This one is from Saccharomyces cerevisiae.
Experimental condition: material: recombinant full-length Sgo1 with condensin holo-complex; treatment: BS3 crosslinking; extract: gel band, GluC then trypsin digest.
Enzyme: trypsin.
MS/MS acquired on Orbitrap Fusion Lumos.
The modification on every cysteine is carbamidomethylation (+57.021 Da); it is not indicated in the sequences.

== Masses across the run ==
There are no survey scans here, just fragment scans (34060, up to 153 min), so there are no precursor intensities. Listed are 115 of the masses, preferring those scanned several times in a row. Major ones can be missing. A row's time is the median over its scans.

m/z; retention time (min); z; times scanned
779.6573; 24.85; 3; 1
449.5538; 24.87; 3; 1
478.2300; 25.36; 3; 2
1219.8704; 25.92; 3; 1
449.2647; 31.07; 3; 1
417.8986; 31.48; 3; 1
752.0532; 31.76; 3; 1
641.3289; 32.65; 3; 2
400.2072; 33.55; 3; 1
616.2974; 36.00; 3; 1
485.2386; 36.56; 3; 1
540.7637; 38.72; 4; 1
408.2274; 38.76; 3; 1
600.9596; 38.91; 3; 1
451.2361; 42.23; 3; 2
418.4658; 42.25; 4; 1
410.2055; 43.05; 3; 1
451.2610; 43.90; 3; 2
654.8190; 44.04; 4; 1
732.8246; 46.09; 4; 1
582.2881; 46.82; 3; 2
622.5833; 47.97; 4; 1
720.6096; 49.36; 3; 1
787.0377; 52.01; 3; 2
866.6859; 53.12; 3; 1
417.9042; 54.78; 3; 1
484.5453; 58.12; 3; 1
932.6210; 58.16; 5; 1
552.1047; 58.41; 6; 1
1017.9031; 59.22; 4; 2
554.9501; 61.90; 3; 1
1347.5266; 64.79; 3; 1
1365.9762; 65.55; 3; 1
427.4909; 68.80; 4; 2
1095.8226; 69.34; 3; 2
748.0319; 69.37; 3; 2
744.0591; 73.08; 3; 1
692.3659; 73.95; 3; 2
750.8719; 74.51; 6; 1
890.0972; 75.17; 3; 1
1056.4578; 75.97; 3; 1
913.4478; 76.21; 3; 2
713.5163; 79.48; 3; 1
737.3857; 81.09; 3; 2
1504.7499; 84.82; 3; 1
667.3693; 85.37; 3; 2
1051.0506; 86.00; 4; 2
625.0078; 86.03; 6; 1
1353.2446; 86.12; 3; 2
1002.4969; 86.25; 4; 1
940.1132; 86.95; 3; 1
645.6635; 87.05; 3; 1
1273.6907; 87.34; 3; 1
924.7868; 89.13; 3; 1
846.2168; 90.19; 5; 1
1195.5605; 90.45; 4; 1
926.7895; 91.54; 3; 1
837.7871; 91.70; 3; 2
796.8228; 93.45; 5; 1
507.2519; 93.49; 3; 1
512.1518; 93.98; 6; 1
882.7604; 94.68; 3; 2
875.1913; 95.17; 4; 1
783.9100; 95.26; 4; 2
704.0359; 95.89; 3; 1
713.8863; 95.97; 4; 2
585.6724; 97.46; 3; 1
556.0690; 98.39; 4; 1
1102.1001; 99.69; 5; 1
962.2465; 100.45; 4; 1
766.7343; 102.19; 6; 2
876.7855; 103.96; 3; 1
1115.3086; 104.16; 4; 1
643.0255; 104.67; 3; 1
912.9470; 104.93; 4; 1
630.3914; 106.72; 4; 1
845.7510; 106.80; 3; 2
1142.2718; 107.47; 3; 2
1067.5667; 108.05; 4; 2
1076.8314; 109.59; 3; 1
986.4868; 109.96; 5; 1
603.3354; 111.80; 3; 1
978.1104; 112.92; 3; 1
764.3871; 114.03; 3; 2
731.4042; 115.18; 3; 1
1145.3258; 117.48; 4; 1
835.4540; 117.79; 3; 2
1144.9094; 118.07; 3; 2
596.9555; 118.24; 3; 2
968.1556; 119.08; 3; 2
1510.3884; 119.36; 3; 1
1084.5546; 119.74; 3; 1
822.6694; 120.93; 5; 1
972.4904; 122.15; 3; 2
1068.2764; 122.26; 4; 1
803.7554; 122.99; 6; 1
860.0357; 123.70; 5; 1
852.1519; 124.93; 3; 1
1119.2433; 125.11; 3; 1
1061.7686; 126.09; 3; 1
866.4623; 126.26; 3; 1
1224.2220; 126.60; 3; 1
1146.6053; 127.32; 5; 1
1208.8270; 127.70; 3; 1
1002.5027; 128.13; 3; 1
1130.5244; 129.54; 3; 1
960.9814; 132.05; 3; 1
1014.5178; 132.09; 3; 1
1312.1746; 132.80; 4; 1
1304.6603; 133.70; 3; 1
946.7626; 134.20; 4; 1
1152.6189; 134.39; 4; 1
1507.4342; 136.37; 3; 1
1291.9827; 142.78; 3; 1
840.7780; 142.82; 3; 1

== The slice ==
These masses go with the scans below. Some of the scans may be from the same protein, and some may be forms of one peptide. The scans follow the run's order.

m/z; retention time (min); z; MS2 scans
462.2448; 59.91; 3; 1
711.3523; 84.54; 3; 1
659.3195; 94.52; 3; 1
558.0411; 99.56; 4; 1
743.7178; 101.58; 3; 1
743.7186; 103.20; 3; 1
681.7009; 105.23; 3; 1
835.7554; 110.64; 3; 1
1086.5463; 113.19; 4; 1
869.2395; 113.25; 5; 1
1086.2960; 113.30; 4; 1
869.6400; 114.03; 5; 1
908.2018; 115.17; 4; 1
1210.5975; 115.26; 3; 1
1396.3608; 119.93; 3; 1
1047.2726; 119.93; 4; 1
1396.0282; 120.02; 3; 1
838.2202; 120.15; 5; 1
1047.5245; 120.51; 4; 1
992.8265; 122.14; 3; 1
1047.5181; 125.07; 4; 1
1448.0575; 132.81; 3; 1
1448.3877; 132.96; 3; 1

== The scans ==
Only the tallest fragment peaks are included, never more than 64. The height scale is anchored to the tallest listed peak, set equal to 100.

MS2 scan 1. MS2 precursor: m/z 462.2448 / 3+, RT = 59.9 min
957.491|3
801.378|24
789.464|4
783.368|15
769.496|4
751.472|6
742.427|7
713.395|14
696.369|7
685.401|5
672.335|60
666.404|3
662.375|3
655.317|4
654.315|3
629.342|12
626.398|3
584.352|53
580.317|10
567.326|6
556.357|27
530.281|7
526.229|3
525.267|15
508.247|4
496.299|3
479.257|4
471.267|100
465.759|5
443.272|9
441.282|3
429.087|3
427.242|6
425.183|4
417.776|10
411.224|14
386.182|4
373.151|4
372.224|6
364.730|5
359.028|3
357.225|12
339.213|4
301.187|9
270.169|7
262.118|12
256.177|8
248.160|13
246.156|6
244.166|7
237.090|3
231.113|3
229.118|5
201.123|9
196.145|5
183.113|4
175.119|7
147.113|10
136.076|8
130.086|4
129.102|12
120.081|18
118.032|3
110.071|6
Peptide candidates: {"RVTNLEFNYTK": "99%"}
From: Structural maintenance of chromosomes protein 2 (SMC2, P38989)
Fragment matches: 471.267 = b4, 672.335 = y5, 584.352 = b5, 556.357 = a5, 801.378 = y6, 120.081 = b2-NH3++, 525.267 = y4, 783.368 = y6-H2O, 411.224 = y3, 713.395 = b6, 248.160 = y2, 129.102 = y1-H2O, 262.118 = FN internal, 357.225 = b3, 147.113 = y1, 443.272 = a4, 201.123 = VT internal, 136.076 = immonium Y, 256.177 = b2, 696.369 = b6-NH3, 567.326 = b5-NH3, 685.401 = a6, 130.086 = y1-NH3, 339.213 = b3-H2O, 183.113 = VT-H2O internal, 425.183 = FNY internal, 526.229 = FNYT internal

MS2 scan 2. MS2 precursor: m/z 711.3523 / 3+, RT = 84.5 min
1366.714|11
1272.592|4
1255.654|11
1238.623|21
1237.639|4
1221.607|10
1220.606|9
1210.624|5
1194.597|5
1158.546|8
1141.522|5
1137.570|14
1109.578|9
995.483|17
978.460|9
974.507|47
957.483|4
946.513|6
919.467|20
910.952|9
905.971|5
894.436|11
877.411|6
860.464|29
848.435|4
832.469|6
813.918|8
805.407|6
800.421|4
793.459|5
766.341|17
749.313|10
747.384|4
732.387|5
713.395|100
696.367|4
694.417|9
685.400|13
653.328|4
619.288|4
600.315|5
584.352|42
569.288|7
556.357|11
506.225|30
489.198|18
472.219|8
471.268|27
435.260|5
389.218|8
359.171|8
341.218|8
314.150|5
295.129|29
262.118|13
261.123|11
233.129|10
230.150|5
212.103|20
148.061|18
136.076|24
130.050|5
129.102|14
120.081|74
Against scan 1, this peptide measures about 747.32 Da heavier. The peaks in common include scan 1's b4, b5 and b6. Shifted by that mass: that scan's y1 to 894.436 (y7 here), y2 to 995.483 (y8 here), y3 to 1158.546 (y9 here), y4 to 1272.592 (y10 here).
Peptide candidates: {"RVTNLEFNYTKPYPNFE": "99%"}
From: Structural maintenance of chromosomes protein 2 (SMC2, P38989)
Fragment matches: 713.395 = b6, 120.081 = b2-NH3++, 974.507 = b8, 584.352 = b5, 506.225 = y4, 295.129 = y2, 860.464 = b7, 471.268 = b4, 136.076 = immonium Y, 1238.623 = b10, 212.103 = PN internal, 919.467 = b15++, 489.198 = y4-NH3, 148.061 = y1, 766.341 = y6, 995.483 = y8, 1137.570 = b9, 262.118 = FN internal, 685.400 = a6, 1366.714 = b11, 556.357 = a5, 894.436 = y7, 261.123 = PY internal, 749.313 = y6-NH3, 233.129 = PY-CO internal, 1221.607 = b10-H2O M+1, 1220.606 = b10-H2O, 1109.578 = a9, 910.952 = b15-NH3++, 978.460 = y8-NH3, 1158.546 = y9, 389.218 = KPY internal, 472.219 = PYPN internal, 359.171 = PNF internal, 813.918 = b13++, 569.288 = b9++, 946.513 = a8, 832.469 = a7, 805.407 = b13-NH3++, 877.411 = y7-NH3, 732.387 = b12++, 130.050 = y1-H2O, 1141.522 = y9-NH3, 230.150 = TK internal, 1210.624 = a10, 1272.592 = y10, 957.483 = b8-NH3, 619.288 = PYPNF internal, 696.367 = b6-NH3

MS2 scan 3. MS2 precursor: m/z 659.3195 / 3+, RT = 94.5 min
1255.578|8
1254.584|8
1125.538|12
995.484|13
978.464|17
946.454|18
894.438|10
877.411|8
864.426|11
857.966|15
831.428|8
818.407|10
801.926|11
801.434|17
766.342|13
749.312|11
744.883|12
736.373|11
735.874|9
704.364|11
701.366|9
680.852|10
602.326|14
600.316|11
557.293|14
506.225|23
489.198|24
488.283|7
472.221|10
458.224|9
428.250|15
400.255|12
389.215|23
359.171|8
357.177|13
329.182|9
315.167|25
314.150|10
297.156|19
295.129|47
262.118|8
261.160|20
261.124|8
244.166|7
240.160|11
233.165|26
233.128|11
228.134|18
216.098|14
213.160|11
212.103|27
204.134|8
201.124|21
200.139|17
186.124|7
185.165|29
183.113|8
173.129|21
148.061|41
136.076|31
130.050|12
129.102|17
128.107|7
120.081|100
Compared with scan 2, the neutral mass is about 156.10 Da lighter. Recurring here: that scan's y1, y2, y4, y6, y7 and y8. Shifted by that mass: that scan's b4 to 315.167 (b3 here), b5 to 428.250 (b4 here), b6 to 557.293 (b5 here), b7 to 704.364 (b6 here), b8 to 818.407 (b7 here).
Peptide candidates: {"VTNLEFNYTKPYPNFE": "99%"}
From: Structural maintenance of chromosomes protein 2 (SMC2, P38989)
Fragment matches: 120.081 = immonium F, 295.129 = y2, 148.061 = y1, 136.076 = immonium Y, 212.103 = PN internal, 315.167 = b3, 489.198 = y4-NH3, 389.215 = KPY internal, 506.225 = y4, 201.124 = b2, 173.129 = a2, 297.156 = b3-H2O, 228.134 = NL internal, 200.139 = NL-CO internal, 978.464 = y8-NH3, 428.250 = b4, 216.098 = TN internal, 557.293 = b5, 357.177 = NLE internal, 766.342 = y6, 995.484 = y8, 130.050 = y1-H2O, 400.255 = a4, 704.364 = b6, 736.373 = b12++ M+1, 233.128 = PY-CO internal, 749.312 = y6-NH3, 472.221 = PYPN internal, 894.438 = y7, 818.407 = b7, 329.182 = TNL internal, 458.224 = TNLE internal, 735.874 = b12++, 1255.578 = y10-H2O M+1, 1254.584 = y10-H2O, 359.171 = PNF internal, 262.118 = FN internal, 183.113 = b2-H2O, 261.124 = PY internal, 877.411 = y7-NH3

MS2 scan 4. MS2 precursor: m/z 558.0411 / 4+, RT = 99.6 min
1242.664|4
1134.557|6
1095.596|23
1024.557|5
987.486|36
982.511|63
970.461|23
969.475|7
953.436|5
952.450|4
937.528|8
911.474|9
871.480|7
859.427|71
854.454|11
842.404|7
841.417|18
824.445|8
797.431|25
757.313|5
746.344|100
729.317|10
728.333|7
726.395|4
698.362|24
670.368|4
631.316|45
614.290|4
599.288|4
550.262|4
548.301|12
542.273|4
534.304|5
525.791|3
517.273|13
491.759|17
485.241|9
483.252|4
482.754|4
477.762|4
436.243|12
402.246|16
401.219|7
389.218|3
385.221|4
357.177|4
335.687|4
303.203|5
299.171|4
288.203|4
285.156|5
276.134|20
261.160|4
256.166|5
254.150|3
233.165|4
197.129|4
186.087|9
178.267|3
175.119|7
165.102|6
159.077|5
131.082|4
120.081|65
Peptide candidates: {"ASFVHGVVGQLFQIDNDNIR": "99%"}
From: Structural maintenance of chromosomes protein 2 (SMC2, P38989)
Fragment matches: 746.344 = y6, 859.427 = y7, 120.081 = immonium F, 982.511 = b10, 631.316 = y5, 987.486 = y8, 797.431 = b8, 698.362 = b7, 970.461 = y8-NH3, 1095.596 = b11, 276.134 = FQ internal, 841.417 = y7-H2O, 491.759 = b10++, 402.246 = y3, 517.273 = y4, 548.301 = b11++, 854.454 = b9, 729.317 = y6-NH3, 186.087 = GQ internal, 485.241 = y8-H2O++, 175.119 = y1, 969.475 = y8-H2O, 728.333 = y6-H2O, 842.404 = y7-NH3, 1134.557 = y9, 159.077 = b2, 285.156 = VGQ internal, 256.166 = GVV internal, 233.165 = LF-CO internal, 357.177 = QID internal, 670.368 = a7, 599.288 = b6, 542.273 = b5, 131.082 = a2, 483.252 = b10-H2O++ M+1, 288.203 = y2, 482.754 = b10-H2O++, 385.221 = y3-NH3, 614.290 = y5-NH3, 1242.664 = b12, 299.171 = GQL internal, 261.160 = LF internal, 389.218 = QLF internal

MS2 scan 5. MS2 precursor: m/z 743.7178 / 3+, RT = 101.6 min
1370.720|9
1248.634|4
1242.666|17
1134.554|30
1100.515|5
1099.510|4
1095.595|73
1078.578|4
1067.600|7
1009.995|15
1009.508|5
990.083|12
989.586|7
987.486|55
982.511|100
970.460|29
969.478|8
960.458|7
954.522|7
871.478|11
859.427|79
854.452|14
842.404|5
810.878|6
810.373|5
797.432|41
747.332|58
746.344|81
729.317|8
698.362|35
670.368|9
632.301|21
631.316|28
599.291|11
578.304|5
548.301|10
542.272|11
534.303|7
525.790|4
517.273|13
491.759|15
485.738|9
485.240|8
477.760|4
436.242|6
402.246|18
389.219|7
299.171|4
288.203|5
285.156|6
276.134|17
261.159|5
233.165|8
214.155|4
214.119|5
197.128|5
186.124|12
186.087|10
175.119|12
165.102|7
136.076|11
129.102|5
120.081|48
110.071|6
Same neutral mass as scan 4, at another charge, but 2 min later. Shared peaks include that scan's y2, y3, y4, y5, y6, y7, y8 and y9.
Peptide candidates: {"ASFVHGVVGQLFQIDNDNIR": "99%"}
From: Structural maintenance of chromosomes protein 2 (SMC2, P38989)
Fragment matches: 982.511 = b10, 746.344 = y6, 859.427 = y7, 1095.595 = b11, 987.486 = y8, 120.081 = immonium F, 797.432 = b8, 698.362 = b7, 1134.554 = y9, 970.460 = y8-NH3, 631.316 = y5, 402.246 = y3, 276.134 = FQ internal, 1242.666 = b12, 491.759 = b10++, 854.452 = b9, 517.273 = y4, 175.119 = y1, 542.272 = b5, 599.291 = b6, 186.087 = GQ internal, 548.301 = b11++, 1370.720 = b13, 670.368 = a7, 485.738 = y8-NH3++, 485.240 = y8-H2O++, 969.478 = y8-H2O, 729.317 = y6-NH3, 233.165 = LF-CO internal, 389.219 = QLF internal, 1067.600 = a11, 954.522 = a10, 110.071 = immonium H, 285.156 = VGQ internal, 288.203 = y2, 842.404 = y7-NH3, 261.159 = LF internal, 299.171 = GQL internal, 1078.578 = b11-NH3

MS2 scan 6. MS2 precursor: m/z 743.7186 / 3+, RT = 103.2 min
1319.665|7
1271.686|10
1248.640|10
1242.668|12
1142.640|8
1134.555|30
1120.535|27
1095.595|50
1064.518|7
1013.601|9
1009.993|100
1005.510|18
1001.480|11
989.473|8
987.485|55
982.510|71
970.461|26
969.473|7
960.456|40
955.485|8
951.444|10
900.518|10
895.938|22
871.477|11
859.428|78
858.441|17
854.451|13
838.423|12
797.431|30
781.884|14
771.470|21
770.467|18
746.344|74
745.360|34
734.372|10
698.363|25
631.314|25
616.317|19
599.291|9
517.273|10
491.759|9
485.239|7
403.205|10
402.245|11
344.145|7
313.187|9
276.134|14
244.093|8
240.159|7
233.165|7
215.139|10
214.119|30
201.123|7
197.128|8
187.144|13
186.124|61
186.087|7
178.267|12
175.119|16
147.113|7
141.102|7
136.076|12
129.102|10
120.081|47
The same neutral mass as scan 4, at another charge, but 4 min later. Shared peaks include scan 4's y1, y3, y4, y5, y6, y7, y8 and y9.
Peptide candidates: {"ASFVHGVVGQLFQIDNDNIR": "99%"}
From: Structural maintenance of chromosomes protein 2 (SMC2, P38989)
Fragment matches: 859.428 = y7, 746.344 = y6, 982.510 = b10, 987.485 = y8, 1095.595 = b11, 120.081 = immonium F, 797.431 = b8, 1134.555 = y9, 970.461 = y8-NH3, 698.363 = b7, 631.314 = y5, 175.119 = y1, 276.134 = FQ internal, 854.451 = b9, 1242.668 = b12, 402.245 = y3, 517.273 = y4, 491.759 = b10++, 599.291 = b6, 313.187 = GVVG internal, 485.239 = y8-H2O++, 186.087 = GQ internal, 969.473 = y8-H2O

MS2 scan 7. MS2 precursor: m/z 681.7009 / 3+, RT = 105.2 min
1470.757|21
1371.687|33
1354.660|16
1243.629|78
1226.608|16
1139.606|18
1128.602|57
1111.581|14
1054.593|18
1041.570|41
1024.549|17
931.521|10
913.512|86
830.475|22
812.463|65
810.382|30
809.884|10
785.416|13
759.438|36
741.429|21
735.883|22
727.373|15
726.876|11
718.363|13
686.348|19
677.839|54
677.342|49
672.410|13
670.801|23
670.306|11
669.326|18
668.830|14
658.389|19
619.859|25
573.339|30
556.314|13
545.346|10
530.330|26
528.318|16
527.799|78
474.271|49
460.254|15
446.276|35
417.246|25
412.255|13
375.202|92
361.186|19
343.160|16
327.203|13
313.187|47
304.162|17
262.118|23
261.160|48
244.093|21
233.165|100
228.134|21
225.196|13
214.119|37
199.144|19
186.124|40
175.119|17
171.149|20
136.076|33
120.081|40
Peptide candidates: not identified

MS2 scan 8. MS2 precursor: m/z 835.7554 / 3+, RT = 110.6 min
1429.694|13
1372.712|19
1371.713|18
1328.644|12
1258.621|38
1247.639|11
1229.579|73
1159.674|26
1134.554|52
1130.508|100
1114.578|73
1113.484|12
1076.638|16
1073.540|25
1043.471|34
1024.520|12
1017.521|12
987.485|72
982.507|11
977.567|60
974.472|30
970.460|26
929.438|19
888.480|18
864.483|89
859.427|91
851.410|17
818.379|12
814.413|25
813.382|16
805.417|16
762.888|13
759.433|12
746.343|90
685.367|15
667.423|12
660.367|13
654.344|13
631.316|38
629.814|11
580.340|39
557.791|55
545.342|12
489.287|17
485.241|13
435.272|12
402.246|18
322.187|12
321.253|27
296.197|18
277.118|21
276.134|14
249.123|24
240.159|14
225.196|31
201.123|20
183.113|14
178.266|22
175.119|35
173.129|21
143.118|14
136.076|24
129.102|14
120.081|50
Relative to scan 4, the neutral mass is about 276.11 Da heavier. The peaks in common include scan 4's y1, y3, y5, y6, y7, y8 and y9. Moved by the same mass, divided by the ion's charge: that scan's b5 to 818.379 (b7 here), b7 to 974.472 (b9 here), b8 to 1073.540 (b10 here), b10 to 1258.621 (b12 here), b10++ to 629.814 (b12++ here).
Peptide candidates: {"FEASFVHGVVGQLFQIDNDNIR": "99%"}
From: Structural maintenance of chromosomes protein 2 (SMC2, P38989)
Fragment matches: 859.427 = y7, 746.343 = y6, 987.485 = y8, 1134.554 = y9, 120.081 = immonium F, 631.316 = y5, 1258.621 = b12, 175.119 = y1, 974.472 = b9, 970.460 = y8-NH3, 1073.540 = b10, 249.123 = a2, 277.118 = b2, 1372.712 = b13 M+1, 402.246 = y3, 1371.713 = b13, 485.241 = y8-H2O++, 818.379 = b7, 629.814 = b12++, 1247.639 = y10

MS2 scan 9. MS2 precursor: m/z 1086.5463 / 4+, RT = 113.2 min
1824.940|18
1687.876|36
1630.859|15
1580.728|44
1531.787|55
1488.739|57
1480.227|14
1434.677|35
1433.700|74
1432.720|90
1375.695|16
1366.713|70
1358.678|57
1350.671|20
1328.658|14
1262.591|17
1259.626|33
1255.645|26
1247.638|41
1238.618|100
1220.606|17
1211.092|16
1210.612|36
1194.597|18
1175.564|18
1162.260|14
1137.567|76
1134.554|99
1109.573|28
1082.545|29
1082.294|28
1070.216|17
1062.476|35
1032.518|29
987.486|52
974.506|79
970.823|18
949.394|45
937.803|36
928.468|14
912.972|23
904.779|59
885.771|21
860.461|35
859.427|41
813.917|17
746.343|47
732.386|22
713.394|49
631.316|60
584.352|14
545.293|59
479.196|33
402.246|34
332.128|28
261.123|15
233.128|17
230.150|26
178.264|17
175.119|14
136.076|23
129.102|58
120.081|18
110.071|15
Peptide candidates: {"RVTNLEFNYTKPYPNFEASFVHGVVGQLFQIDNDNIR via the M+1 peak": "98%"}
From: Structural maintenance of chromosomes protein 2 (SMC2, P38989)
Fragment matches: 1238.618 = b10, 1134.554 = y9, 1432.720 = y12, 974.506 = b8, 1137.567 = b9, 1366.713 = b11, 631.316 = y5, 904.779 = b23+++, 1358.678 = y24++, 1488.739 = y26++, 1531.787 = y13, 987.486 = y8, 713.394 = b6, 746.343 = y6, 1247.638 = y10, 859.427 = y7, 1687.876 = y15, 937.803 = b24+++, 860.461 = b7, 402.246 = y3, 1259.626 = b21++, 1032.518 = b27+++, 1109.573 = a9, 230.150 = TK internal, 136.076 = immonium Y, 912.972 = y16++, 732.386 = b12++, 885.771 = b22+++, 120.081 = b2-NH3++, 970.823 = b25+++, 1824.940 = y16, 1070.216 = b28+++, 813.917 = b13++, 1220.606 = b10-H2O, 233.128 = PY-CO internal, 1375.695 = y11, 110.071 = immonium H, 1630.859 = y14, 261.123 = PY internal, 175.119 = y1, 1480.227 = y26-NH3++, 584.352 = b5

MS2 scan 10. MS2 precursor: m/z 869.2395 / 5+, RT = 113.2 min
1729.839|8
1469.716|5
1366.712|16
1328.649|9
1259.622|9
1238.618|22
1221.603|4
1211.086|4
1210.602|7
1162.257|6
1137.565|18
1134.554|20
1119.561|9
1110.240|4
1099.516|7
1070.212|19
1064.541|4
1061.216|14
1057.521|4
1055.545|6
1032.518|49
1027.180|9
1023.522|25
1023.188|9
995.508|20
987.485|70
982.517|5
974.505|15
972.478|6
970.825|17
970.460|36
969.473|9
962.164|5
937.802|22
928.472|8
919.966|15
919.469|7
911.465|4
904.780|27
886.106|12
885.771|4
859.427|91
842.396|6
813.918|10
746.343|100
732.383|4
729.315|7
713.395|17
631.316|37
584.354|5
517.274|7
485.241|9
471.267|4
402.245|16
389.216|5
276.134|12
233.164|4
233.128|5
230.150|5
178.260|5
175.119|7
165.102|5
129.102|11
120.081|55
Against scan 8, this peptide measures about 1836.92 Da heavier. Recurring here: scan 8's y1, y3, y5, y6, y7, y8 and y9.
Peptide candidates: {"RVTNLEFNYTKPYPNFEASFVHGVVGQLFQIDNDNIR": "99%"}
From: Structural maintenance of chromosomes protein 2 (SMC2, P38989)
Fragment matches: 746.343 = y6, 859.427 = y7, 987.485 = y8, 120.081 = b2-NH3++, 1032.518 = b27+++, 631.316 = y5, 970.460 = y8-NH3, 904.780 = b23+++, 1238.618 = b10, 937.802 = b24+++, 1134.554 = y9, 1070.212 = b28+++, 1137.565 = b9, 970.825 = b25+++, 713.395 = b6, 1366.712 = b11, 402.245 = y3, 974.505 = b8, 919.966 = b15++ M+1, 276.134 = FQ internal, 886.106 = b22+++ M+1, 813.918 = b13++, 1259.622 = b21++, 1119.561 = b9-H2O, 969.473 = y8-H2O, 485.241 = y8-H2O++, 517.274 = y4, 175.119 = y1, 919.469 = b15++, 729.315 = y6-NH3, 1210.602 = y31+++, 842.396 = y7-NH3, 389.216 = KPY internal, 230.150 = TK internal, 584.354 = b5, 1057.521 = b17++, 885.771 = b22+++, 471.267 = b4, 732.383 = b12++

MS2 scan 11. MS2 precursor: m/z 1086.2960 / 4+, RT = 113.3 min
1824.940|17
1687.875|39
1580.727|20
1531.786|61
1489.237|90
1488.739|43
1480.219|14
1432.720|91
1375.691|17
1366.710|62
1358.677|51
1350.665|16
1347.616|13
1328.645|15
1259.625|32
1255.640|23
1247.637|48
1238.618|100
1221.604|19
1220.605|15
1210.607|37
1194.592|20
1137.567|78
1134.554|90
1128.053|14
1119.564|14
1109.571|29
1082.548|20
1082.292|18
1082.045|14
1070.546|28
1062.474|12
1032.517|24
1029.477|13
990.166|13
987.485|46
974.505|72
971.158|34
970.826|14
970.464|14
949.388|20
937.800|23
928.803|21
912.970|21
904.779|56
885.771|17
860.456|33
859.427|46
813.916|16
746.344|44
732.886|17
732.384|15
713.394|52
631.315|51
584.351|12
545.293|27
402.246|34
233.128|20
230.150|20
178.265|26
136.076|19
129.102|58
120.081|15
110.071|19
Same neutral mass as scan 10, in a different charge state and at about the same time. The peaks in common include scan 10's b27+++, y3, y5, y6, y7, y8, y9 and y31+++.
Peptide candidates: {"RVTNLEFNYTKPYPNFEASFVHGVVGQLFQIDNDNIR": "99%"}
From: Structural maintenance of chromosomes protein 2 (SMC2, P38989)
Fragment matches: 1238.618 = b10, 1432.720 = y12, 1489.237 = y26++ M+1, 1134.554 = y9, 1137.567 = b9, 974.505 = b8, 1366.710 = b11, 1531.786 = y13, 904.779 = b23+++, 713.394 = b6, 631.315 = y5, 1358.677 = y24++, 1247.637 = y10, 987.485 = y8, 859.427 = y7, 746.344 = y6, 1488.739 = y26++, 1687.875 = y15, 1210.607 = y31+++, 971.158 = b25+++ M+1, 402.246 = y3, 860.456 = b7, 1259.625 = b21++, 1109.571 = a9, 1070.546 = y19-H2O++, 1032.517 = b27+++, 937.800 = b24+++, 912.970 = y16++, 1082.548 = precursor-NH3++++ M+2, 230.150 = TK internal, 136.076 = immonium Y, 110.071 = immonium H, 1221.604 = b10-H2O M+1, 1082.292 = precursor-NH3++++ M+1, 885.771 = b22+++, 732.886 = b12++ M+1, 1824.940 = y16, 1375.691 = y11, 813.916 = b13++, 1220.605 = b10-H2O, 120.081 = b2-NH3++, 732.384 = b12++, 1082.045 = precursor-NH3++++, 970.826 = b25+++, 1119.564 = b9-H2O, 1480.219 = y26-NH3++, 970.464 = y8-NH3, 584.351 = b5

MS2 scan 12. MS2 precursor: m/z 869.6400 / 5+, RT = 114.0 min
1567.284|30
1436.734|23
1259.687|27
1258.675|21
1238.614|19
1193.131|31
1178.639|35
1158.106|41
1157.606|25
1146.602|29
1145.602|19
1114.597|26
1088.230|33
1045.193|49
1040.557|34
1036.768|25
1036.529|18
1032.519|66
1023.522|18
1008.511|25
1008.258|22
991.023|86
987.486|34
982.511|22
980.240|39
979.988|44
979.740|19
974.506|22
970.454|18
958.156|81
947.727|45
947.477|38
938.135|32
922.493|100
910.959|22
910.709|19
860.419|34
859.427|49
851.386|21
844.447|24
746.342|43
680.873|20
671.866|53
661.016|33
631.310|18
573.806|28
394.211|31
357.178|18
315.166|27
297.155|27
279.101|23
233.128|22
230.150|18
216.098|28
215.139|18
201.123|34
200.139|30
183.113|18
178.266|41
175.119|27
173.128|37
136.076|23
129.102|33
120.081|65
Peptide candidates: unknown

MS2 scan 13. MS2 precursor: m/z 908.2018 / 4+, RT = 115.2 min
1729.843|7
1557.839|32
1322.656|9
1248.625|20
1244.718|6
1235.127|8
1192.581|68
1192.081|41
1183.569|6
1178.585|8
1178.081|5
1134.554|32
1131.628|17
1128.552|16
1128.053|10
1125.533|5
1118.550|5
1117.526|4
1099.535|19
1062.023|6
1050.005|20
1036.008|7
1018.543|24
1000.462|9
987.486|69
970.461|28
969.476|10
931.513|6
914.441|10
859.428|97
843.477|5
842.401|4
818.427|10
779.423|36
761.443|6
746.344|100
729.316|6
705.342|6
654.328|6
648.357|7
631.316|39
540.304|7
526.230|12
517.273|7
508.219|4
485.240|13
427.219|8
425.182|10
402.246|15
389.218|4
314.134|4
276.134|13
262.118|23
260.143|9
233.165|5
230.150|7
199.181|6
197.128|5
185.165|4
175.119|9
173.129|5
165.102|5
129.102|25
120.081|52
Against scan 11, the neutral mass is about 712.38 Da lighter. The peaks in common include scan 11's y3, y5, y6, y7, y8 and y9. Moved by the same mass: scan 11's b9 to 425.182 (b3 here), b10 to 526.230 (b4 here), b11 to 654.328 (b5 here).
Peptide candidates: {"FNYTKPYPNFEASFVHGVVGQLFQIDNDNIR": "99%"}
From: Structural maintenance of chromosomes protein 2 (SMC2, P38989)
Fragment matches: 746.344 = y6, 859.428 = y7, 987.486 = y8, 1192.581 = b21++ M+1, 120.081 = immonium F, 1192.081 = b21++, 631.316 = y5, 1134.554 = y9, 970.461 = y8-NH3, 262.118 = b2, 1248.625 = b22++, 1050.005 = b18++, 1099.535 = b19++, 1128.552 = b20++ M+1, 402.246 = y3, 485.240 = y8-H2O++, 276.134 = FQ internal, 526.230 = b4, 969.476 = y8-H2O, 914.441 = b7, 1128.053 = b20++, 425.182 = b3, 175.119 = y1, 1000.462 = b17++, 230.150 = TK internal, 517.273 = y4, 1183.569 = b21-NH3++, 729.316 = y6-NH3, 654.328 = b5, 1125.533 = b9, 842.401 = y7-NH3, 1117.526 = y9-NH3, 508.219 = b4-H2O, 389.218 = KPY internal

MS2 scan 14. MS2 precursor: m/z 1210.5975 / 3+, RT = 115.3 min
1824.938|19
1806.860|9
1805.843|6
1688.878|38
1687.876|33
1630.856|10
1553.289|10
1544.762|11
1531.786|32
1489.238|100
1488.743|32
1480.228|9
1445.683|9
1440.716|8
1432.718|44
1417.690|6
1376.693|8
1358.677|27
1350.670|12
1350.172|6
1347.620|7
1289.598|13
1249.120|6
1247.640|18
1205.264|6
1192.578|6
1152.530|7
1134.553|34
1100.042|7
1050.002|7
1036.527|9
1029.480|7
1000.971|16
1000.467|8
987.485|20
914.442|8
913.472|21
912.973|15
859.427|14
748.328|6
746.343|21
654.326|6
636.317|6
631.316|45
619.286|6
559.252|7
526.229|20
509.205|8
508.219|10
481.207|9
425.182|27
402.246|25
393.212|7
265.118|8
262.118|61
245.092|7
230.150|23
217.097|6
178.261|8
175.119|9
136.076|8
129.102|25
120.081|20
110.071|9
The same neutral mass as scan 13, in a different charge state and at about the same time. Shared peaks include that scan's b18++, y1, y3, y5, y6, y7, y8 and y9.
Peptide candidates: {"FNYTKPYPNFEASFVHGVVGQLFQIDNDNIR": "99%"}
From: Structural maintenance of chromosomes protein 2 (SMC2, P38989)
Fragment matches: 1489.238 = y26++ M+1, 262.118 = b2, 631.316 = y5, 1432.718 = y12, 1688.878 = y15 M+1, 1134.553 = y9, 1687.876 = y15, 1488.743 = y26++, 1531.786 = y13, 425.182 = b3, 1358.677 = y24++, 402.246 = y3, 230.150 = TK internal, 746.343 = y6, 913.472 = y16++ M+1, 526.229 = b4, 987.485 = y8, 120.081 = immonium F, 1824.938 = y16, 1247.640 = y10, 1000.971 = b17++ M+1, 912.973 = y16++, 859.427 = y7, 1350.670 = y24-NH3++ M+1, 508.219 = b4-H2O, 1630.856 = y14, 110.071 = immonium H, 1480.228 = y26-NH3++, 175.119 = y1, 1806.860 = b15 M+1, 136.076 = immonium Y, 914.442 = b7, 509.205 = b4-NH3, 1000.467 = b17++, 265.118 = YT internal, 1050.002 = b18++, 559.252 = PNFEA internal, 245.092 = b2-NH3, 393.212 = YTK internal, 654.326 = b5, 636.317 = b5-H2O, 1350.172 = y24-NH3++, 619.286 = PYPNF internal, 1805.843 = b15, 748.328 = PYPNFE internal

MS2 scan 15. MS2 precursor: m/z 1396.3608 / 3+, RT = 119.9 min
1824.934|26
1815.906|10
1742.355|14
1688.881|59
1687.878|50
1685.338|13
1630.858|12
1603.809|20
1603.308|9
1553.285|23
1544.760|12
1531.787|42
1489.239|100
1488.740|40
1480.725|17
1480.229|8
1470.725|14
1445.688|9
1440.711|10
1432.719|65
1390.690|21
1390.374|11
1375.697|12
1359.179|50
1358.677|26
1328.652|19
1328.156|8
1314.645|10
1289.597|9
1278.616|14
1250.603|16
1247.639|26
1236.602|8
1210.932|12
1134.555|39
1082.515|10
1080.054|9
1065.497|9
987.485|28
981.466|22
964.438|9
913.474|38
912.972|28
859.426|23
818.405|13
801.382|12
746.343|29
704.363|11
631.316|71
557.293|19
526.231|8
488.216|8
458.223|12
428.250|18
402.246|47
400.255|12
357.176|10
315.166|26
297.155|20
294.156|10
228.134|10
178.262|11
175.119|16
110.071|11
Against scan 11, the neutral mass is about 155.09 Da lighter. Shared peaks include that scan's y9, y10, y11, y12, y13, y15, y16 and y16++.
Peptide candidates: {"VTNLEFNYTKPYPN(deam)FEASFVHGVVGQLFQIDNDNIR": "70%", "something else": "30%"}
From: Structural maintenance of chromosomes protein 2 (SMC2, P38989), if the peptide is right
Fragment matches: 1489.239 = y26++, 631.316 = y5, 1432.719 = y12, 1688.881 = y15 M+1, 1687.878 = y15, 1359.179 = y24++, 402.246 = y3, 1531.787 = y13, 1134.555 = y9, 913.474 = y16++ M+1, 746.343 = y6, 912.972 = y16++, 987.485 = y8, 1358.677 = y11-NH3, 315.166 = b3, 1247.639 = y10, 1824.934 = y16, 859.426 = y7, 1553.285 = y27++, 981.466 = b8, 1390.690 = precursor-NH3+++, 297.155 = b3-H2O, 1603.809 = y28++, 1328.652 = b23++, 557.293 = b5, 428.250 = b4, 1480.725 = y26-NH3++, 1250.603 = b21++, 175.119 = y1, 1742.355 = y30++, 1470.725 = b12, 818.405 = b7, 1685.338 = y29++, 1630.858 = y14, 1544.760 = y27-NH3++, 400.255 = a4, 458.223 = TNLE internal, 1375.697 = y11, 801.382 = b7-NH3, 704.363 = b6, 110.071 = immonium H, 1440.711 = y25++, 1082.515 = b9, 294.156 = VHG internal, 228.134 = NL internal, 357.176 = NLE internal, 964.438 = b8-NH3, 1065.497 = b9-NH3, 1480.229 = y26-H2O++, 526.231 = FNYT internal

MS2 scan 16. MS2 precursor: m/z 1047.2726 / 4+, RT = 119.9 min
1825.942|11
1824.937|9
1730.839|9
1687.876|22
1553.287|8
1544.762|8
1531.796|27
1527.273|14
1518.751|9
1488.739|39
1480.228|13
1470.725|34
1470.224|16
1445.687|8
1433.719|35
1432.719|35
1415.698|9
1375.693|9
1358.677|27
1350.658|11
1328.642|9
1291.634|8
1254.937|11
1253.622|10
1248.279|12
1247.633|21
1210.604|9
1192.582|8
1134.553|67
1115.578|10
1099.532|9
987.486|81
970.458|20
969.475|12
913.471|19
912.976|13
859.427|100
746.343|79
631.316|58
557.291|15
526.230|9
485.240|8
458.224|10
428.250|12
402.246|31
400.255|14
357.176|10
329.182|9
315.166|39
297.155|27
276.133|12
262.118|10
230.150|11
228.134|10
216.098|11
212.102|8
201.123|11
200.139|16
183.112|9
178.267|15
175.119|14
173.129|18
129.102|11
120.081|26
Compared with scan 11, the neutral mass is about 156.09 Da lighter. The peaks in common include that scan's y11, y12, y13, y15, y16, y16++, y24++ and y26++. Shifted by that mass: that scan's b5 to 428.250 (b4 here), b6 to 557.291 (b5 here), b11 to 1210.604 (b10 here).
Peptide candidates: {"VTNLEFNYTKPYPNFEASFVHGVVGQLFQIDNDNIR": "99%"}
From: Structural maintenance of chromosomes protein 2 (SMC2, P38989)
Fragment matches: 859.427 = y7, 987.486 = y8, 746.343 = y6, 1134.553 = y9, 631.316 = y5, 315.166 = b3, 1488.739 = y26++, 1433.719 = y12 M+1, 1432.719 = y12, 1470.725 = b12, 402.246 = y3, 1531.796 = y13, 297.155 = b3-H2O, 1358.677 = y24++, 120.081 = immonium F, 1687.876 = y15, 1247.633 = y10, 970.458 = y8-NH3, 913.471 = y16++ M+1, 173.129 = a2, 1470.224 = b26++, 200.139 = NL-CO internal, 557.291 = b5, 175.119 = y1, 400.255 = a4, 912.976 = y16++, 1480.228 = y26-NH3++, 428.250 = b4, 969.475 = y8-H2O, 276.133 = FQ internal, 216.098 = TN internal, 1825.942 = y16 M+1, 230.150 = TK internal, 201.123 = b2, 357.176 = NLE internal, 262.118 = FN internal, 1253.622 = y32+++, 228.134 = NL internal, 458.224 = TNLE internal, 1375.693 = y11, 329.182 = TNL internal, 526.230 = FNYT internal, 1824.937 = y16, 1210.604 = b10, 183.112 = b2-H2O, 1415.698 = y12-NH3, 212.102 = PN internal, 485.240 = y8-H2O++

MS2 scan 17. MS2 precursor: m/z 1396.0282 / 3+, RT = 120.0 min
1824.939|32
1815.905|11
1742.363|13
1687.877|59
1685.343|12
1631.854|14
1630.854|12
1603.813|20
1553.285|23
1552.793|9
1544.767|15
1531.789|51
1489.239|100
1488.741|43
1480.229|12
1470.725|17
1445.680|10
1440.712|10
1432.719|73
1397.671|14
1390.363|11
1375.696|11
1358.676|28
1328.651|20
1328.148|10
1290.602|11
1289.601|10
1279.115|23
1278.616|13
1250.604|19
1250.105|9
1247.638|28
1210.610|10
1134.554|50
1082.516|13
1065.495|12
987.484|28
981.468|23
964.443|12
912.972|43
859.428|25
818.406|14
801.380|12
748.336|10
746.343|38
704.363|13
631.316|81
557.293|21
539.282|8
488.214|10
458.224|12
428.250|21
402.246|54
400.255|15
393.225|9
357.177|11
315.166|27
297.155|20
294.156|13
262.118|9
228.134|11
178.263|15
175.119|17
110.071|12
The same neutral mass as scan 16, at another charge and at about the same time. The peaks in common include scan 16's y11, y12, y13, y15, y16, y16++, y24++ and y26++.
Peptide candidates: {"VTNLEFNYTKPYPNFEASFVHGVVGQLFQIDNDNIR": "99%"}
From: Structural maintenance of chromosomes protein 2 (SMC2, P38989)
Fragment matches: 1489.239 = y26++ M+1, 631.316 = y5, 1432.719 = y12, 1687.877 = y15, 402.246 = y3, 1531.789 = y13, 1134.554 = y9, 912.972 = y16++, 1488.741 = y26++, 746.343 = y6, 1824.939 = y16, 1247.638 = y10, 1358.676 = y24++, 987.484 = y8, 315.166 = b3, 859.428 = y7, 1279.115 = b22++ M+1, 1553.285 = y27++ M+1, 981.468 = b8, 557.293 = b5, 428.250 = b4, 297.155 = b3-H2O, 1328.651 = b23++ M+1, 1250.604 = b21++ M+1, 1470.725 = b12, 175.119 = y1, 400.255 = a4, 1397.671 = b25-NH3++, 818.406 = b7, 1631.854 = y14 M+1, 704.363 = b6, 1278.616 = b22++, 1082.516 = b9, 294.156 = VHG internal, 964.443 = b8-NH3, 1065.495 = b9-NH3, 1480.229 = y26-NH3++, 801.380 = b7-NH3, 110.071 = immonium H, 458.224 = TNLE internal, 1630.854 = y14, 1390.363 = precursor-NH3+++, 228.134 = NL internal, 1375.696 = y11, 357.177 = NLE internal, 488.214 = PNFE internal, 1210.610 = b10, 1328.148 = b23++, 1552.793 = y27++, 1250.105 = b21++, 262.118 = FN internal, 393.225 = VHGV internal, 539.282 = b5-H2O

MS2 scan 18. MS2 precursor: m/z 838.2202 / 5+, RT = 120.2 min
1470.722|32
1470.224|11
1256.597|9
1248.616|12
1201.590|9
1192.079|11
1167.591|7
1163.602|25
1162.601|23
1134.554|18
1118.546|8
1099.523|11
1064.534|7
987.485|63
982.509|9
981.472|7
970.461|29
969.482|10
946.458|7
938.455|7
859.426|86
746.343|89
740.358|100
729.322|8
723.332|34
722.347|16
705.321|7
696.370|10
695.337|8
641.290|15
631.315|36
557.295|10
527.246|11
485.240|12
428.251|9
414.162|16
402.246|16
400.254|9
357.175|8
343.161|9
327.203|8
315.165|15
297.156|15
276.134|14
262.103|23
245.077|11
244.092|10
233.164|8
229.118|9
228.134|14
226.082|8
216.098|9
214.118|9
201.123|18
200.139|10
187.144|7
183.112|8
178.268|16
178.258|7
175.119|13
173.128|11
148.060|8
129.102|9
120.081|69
Peptide candidates: {"VTNLEFNYTKPYPNFEASFVHGVVGQLFQIDNDNIR via the M+1 peak": "90%"}
From: Structural maintenance of chromosomes protein 2 (SMC2, P38989)
Fragment matches: 746.343 = y6, 859.426 = y7, 120.081 = immonium F, 987.485 = y8, 631.315 = y5, 1470.722 = b12, 970.461 = y8-NH3, 1134.554 = y9, 201.123 = b2, 402.246 = y3, 297.156 = b3-H2O, 315.165 = b3, 228.134 = NL internal, 276.134 = FQ internal, 175.119 = y1, 485.240 = y8-H2O++, 173.128 = a2, 1470.224 = b26++, 557.295 = b5, 969.482 = y8-H2O, 200.139 = NL-CO internal, 428.251 = b4, 343.161 = IDN internal, 216.098 = TN internal, 400.254 = a4, 229.118 = ID internal, 729.322 = y6-NH3, 327.203 = TKP internal, 357.175 = NLE internal, 183.112 = b2-H2O, 981.472 = b8

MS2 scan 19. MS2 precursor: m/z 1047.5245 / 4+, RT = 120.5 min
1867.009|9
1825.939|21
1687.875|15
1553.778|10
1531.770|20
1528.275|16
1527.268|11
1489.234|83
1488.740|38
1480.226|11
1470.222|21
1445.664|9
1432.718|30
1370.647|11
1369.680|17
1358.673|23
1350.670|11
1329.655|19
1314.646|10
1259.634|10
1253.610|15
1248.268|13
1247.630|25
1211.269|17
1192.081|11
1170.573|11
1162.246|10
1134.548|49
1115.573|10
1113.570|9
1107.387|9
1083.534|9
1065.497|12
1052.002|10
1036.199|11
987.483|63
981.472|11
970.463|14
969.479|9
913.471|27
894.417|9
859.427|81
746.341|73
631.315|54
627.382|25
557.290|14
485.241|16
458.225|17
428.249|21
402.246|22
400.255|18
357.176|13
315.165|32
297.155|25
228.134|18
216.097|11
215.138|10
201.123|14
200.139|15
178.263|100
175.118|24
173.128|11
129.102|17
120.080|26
Peptide candidates: {"VTNLEFNYTKPYPNFEASFVHGVVGQLFQIDNDNIR via the M+1 peak": "99%"}
From: Structural maintenance of chromosomes protein 2 (SMC2, P38989)
Fragment matches: 1489.234 = y26++ M+1, 859.427 = y7, 746.341 = y6, 987.483 = y8, 631.315 = y5, 1134.548 = y9, 1488.740 = y26++, 315.165 = b3, 1432.718 = y12, 120.080 = immonium F, 297.155 = b3-H2O, 1247.630 = y10, 175.118 = y1, 1358.673 = y24++, 402.246 = y3, 1470.222 = b26++, 428.249 = b4, 1531.770 = y13, 228.134 = NL internal, 400.255 = a4, 458.225 = TNLE internal, 485.241 = y8-H2O++, 1253.610 = y32+++, 200.139 = NL-CO internal, 1687.875 = y15, 201.123 = b2, 970.463 = y8-NH3, 557.290 = b5, 357.176 = NLE internal, 1065.497 = b9-NH3, 1480.226 = y26-NH3++, 173.128 = a2, 981.472 = b8, 216.097 = TN internal, 969.479 = y8-H2O

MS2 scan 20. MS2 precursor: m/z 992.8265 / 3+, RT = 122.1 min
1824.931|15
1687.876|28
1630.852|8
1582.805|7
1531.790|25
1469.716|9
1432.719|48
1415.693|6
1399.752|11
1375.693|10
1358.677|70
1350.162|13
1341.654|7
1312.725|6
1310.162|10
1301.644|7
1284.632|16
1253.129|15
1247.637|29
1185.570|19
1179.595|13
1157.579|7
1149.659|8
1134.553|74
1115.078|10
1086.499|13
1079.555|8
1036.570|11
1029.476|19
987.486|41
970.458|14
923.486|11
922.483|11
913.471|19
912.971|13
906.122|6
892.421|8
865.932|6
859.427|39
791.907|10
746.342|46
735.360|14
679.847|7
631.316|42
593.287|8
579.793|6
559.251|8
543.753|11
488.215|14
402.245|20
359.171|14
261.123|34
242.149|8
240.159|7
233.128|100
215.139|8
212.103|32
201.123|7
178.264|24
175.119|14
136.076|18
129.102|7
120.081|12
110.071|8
Compared with scan 8, the neutral mass is about 471.21 Da heavier. Recurring here: scan 8's y1, y3, y5, y6, y7, y8, y9 and y10.
Peptide candidates: {"PYPNFEASFVHGVVGQLFQIDNDNIR": "98%"}
From: Structural maintenance of chromosomes protein 2 (SMC2, P38989)
Fragment matches: 233.128 = a2, 1134.553 = y9, 1358.677 = y24++, 1432.719 = y12, 746.342 = y6, 631.316 = y5, 987.486 = y8, 859.427 = y7, 261.123 = b2, 212.103 = PN internal, 1247.637 = y10, 1687.876 = y15, 1531.790 = y13, 402.245 = y3, 913.471 = y16++ M+1, 136.076 = immonium Y, 1824.931 = y16, 1253.129 = y22++, 488.215 = PNFE internal, 970.458 = y8-NH3, 359.171 = PNF internal, 175.119 = y1, 1350.162 = y24-NH3++, 912.971 = y16++, 1179.595 = y21++, 120.081 = immonium F, 1310.162 = y23++, 1115.078 = y20++, 1375.693 = y11, 559.251 = PNFEA internal, 242.149 = QL internal, 1079.555 = y19++, 1630.852 = y14, 110.071 = immonium H, 1301.644 = y23-NH3++, 1415.693 = y12-NH3, 906.122 = y24+++

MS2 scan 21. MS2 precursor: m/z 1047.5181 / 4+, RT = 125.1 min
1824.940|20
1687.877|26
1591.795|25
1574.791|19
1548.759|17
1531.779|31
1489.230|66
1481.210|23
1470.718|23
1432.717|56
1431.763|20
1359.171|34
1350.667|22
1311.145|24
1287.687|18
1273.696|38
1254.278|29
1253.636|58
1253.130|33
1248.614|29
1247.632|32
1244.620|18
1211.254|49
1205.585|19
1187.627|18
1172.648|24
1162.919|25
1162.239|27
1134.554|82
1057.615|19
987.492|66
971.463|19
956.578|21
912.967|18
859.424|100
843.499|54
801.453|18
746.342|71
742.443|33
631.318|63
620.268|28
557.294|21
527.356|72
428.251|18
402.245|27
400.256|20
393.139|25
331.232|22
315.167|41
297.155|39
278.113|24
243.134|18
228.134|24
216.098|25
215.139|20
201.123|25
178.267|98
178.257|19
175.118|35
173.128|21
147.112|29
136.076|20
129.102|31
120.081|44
Compared with scan 17, this peptide measures about 0.98 Da heavier. The peaks in common include scan 17's y8, y9, y10, y12, y13, y15, y16 and y16++. Shifted by that mass, divided by the ion's charge: that scan's y24++ to 1359.171, y26++ to 1489.230.
Peptide candidates: {"VTNLEFNYTKPYPN(deam)FEASFVHGVVGQLFQIDNDNIR": "90%"}
From: Structural maintenance of chromosomes protein 2 (SMC2, P38989)
Fragment matches: 859.424 = y7, 1134.554 = y9, 746.342 = y6, 987.492 = y8, 1489.230 = y26++, 631.318 = y5, 1253.636 = y22++ M+1, 1432.717 = y12, 120.081 = immonium F, 315.167 = b3, 297.155 = b3-H2O, 175.118 = y1, 1359.171 = y24++, 1253.130 = y22++, 1247.632 = y10, 1531.779 = y13, 620.268 = PYPN(deam)F internal, 402.245 = y3, 1687.877 = y15, 201.123 = b2, 216.098 = TN internal, 1591.795 = b28-H2O++, 228.134 = NL internal, 278.113 = NY internal, 1470.718 = b12, 1350.667 = y24-NH3++, 557.294 = b5, 173.128 = a2, 136.076 = immonium Y, 1824.940 = y16, 215.139 = LE-CO internal, 400.256 = a4, 971.463 = b16-NH3++, 243.134 = LE internal, 428.251 = b4, 1244.620 = y22-NH3++, 912.967 = y16++

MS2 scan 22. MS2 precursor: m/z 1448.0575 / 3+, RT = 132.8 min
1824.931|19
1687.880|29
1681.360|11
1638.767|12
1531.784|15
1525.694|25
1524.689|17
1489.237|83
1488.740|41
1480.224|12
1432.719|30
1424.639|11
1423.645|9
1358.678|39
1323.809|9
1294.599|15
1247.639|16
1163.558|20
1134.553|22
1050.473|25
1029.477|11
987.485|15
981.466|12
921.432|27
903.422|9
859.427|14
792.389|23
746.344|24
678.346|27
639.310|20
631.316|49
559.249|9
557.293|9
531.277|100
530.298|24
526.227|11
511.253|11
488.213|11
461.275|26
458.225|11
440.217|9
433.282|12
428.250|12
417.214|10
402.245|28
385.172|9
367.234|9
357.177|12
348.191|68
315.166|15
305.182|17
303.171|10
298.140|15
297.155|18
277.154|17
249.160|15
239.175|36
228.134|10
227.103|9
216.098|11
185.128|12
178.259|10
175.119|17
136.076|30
The same neutral mass as scan 11, at another charge, but 20 min later. Shared peaks include scan 11's y9, y10, y12, y13, y15, y16, y24++ and y26++.
Peptide candidates: {"RVTNLEFNYTKPYPNFEASFVHGVVGQLFQIDNDNIR": "90%"}
From: Structural maintenance of chromosomes protein 2 (SMC2, P38989)
Fragment matches: 1489.237 = y26++ M+1, 348.191 = b6-H2O++, 631.316 = y5, 1488.740 = y26++, 1358.678 = y24++, 136.076 = immonium Y, 1432.719 = y12, 1687.880 = y15, 402.245 = y3, 746.344 = y6, 1134.553 = y9, 1824.931 = y16, 297.155 = VTN-H2O internal, 175.119 = y1, 1247.639 = y10, 1531.784 = y13, 987.485 = y8, 315.166 = VTN internal, 859.427 = y7, 357.177 = NLE internal, 428.250 = VTNL internal, 1480.224 = y26-NH3++, 488.213 = PNFE internal, 526.227 = FNYT internal, 458.225 = TNLE internal, 559.249 = PNFEA internal

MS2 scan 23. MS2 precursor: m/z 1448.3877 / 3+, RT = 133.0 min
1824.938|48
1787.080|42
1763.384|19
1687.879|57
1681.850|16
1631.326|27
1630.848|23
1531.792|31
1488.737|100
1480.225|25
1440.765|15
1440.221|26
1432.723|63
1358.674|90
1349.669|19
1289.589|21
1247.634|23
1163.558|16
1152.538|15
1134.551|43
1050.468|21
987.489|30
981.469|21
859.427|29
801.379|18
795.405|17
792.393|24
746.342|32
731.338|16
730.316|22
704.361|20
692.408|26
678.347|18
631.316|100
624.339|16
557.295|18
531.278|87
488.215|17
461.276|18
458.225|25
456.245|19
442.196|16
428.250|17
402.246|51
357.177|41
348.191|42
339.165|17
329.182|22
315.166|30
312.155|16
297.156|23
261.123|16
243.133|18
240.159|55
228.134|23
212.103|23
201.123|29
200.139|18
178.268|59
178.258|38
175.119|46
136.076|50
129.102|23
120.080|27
Peptide candidates: {"RVTN(deam)LEFNYTKPYPNFEASFVHGVVGQLFQIDNDNIR": "45%", "RVTNLEFN(deam)YTKPYPNFEASFVHGVVGQLFQIDNDNIR": "40%", "something else": "15%"}
From: Structural maintenance of chromosomes protein 2 (SMC2, P38989)
Fragment matches for the first candidate: 631.316 = y5, 1488.737 = y26++, 1358.674 = y24++, 1432.723 = y12, 1687.879 = y15, 402.246 = y3, 136.076 = immonium Y, 1824.938 = y16, 175.119 = y1, 1134.551 = y9, 357.177 = QID internal, 746.342 = y6, 1531.792 = y13, 987.489 = y8, 201.123 = VT internal, 859.427 = y7, 120.080 = b2-NH3++, 1440.221 = y25++, 1480.225 = y26-NH3++, 1630.848 = y14, 1247.634 = y10, 228.134 = NI internal, 212.103 = PN internal, 1349.669 = b11-H2O, 200.139 = NI-CO internal, 243.133 = LE internal, 488.215 = PNFE internal, 261.123 = PY internal

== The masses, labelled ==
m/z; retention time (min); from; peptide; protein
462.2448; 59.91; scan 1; RVTNLEFNYTK; SMC2
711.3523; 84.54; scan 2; RVTNLEFNYTKPYPNFE; SMC2
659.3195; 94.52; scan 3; VTNLEFNYTKPYPNFE; SMC2
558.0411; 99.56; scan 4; ASFVHGVVGQLFQIDNDNIR; SMC2
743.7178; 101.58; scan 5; ASFVHGVVGQLFQIDNDNIR; SMC2
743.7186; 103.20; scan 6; ASFVHGVVGQLFQIDNDNIR; SMC2
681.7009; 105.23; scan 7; unknown; -
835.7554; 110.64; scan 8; FEASFVHGVVGQLFQIDNDNIR; SMC2
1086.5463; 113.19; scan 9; RVTNLEFNYTKPYPNFEASFVHGVVGQLFQIDNDNIR via the M+1 peak; SMC2
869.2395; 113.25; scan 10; RVTNLEFNYTKPYPNFEASFVHGVVGQLFQIDNDNIR; SMC2
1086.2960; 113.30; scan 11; RVTNLEFNYTKPYPNFEASFVHGVVGQLFQIDNDNIR; SMC2
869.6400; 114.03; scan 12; unknown; -
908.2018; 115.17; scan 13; FNYTKPYPNFEASFVHGVVGQLFQIDNDNIR; SMC2
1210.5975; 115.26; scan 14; FNYTKPYPNFEASFVHGVVGQLFQIDNDNIR; SMC2
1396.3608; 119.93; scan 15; VTNLEFNYTKPYPN(deam)FEASFVHGVVGQLFQIDNDNIR (uncertain); SMC2, if the peptide is right
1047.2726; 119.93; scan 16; VTNLEFNYTKPYPNFEASFVHGVVGQLFQIDNDNIR; SMC2
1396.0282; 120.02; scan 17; VTNLEFNYTKPYPNFEASFVHGVVGQLFQIDNDNIR; SMC2
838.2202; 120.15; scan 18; VTNLEFNYTKPYPNFEASFVHGVVGQLFQIDNDNIR via the M+1 peak; SMC2
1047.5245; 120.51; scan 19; VTNLEFNYTKPYPNFEASFVHGVVGQLFQIDNDNIR via the M+1 peak; SMC2
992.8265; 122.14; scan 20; PYPNFEASFVHGVVGQLFQIDNDNIR; SMC2
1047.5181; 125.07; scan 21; VTNLEFNYTKPYPN(deam)FEASFVHGVVGQLFQIDNDNIR; SMC2
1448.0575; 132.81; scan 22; RVTNLEFNYTKPYPNFEASFVHGVVGQLFQIDNDNIR; SMC2
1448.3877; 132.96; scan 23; RVTN(deam)LEFNYTKPYPNFEASFVHGVVGQLFQIDNDNIR (uncertain); SMC2

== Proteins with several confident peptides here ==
- Scans 1, 2, 3, 4, 5, 6, 8, 9, 10, 11, 13, 14, 16, 17, 18, 19, 20, 21, 22 and 23: 9 peptides of Structural maintenance of chromosomes protein 2 (SMC2, P38989). These scans cover residues 503-539 of its 1170 residues. Scan 15 may belong here too.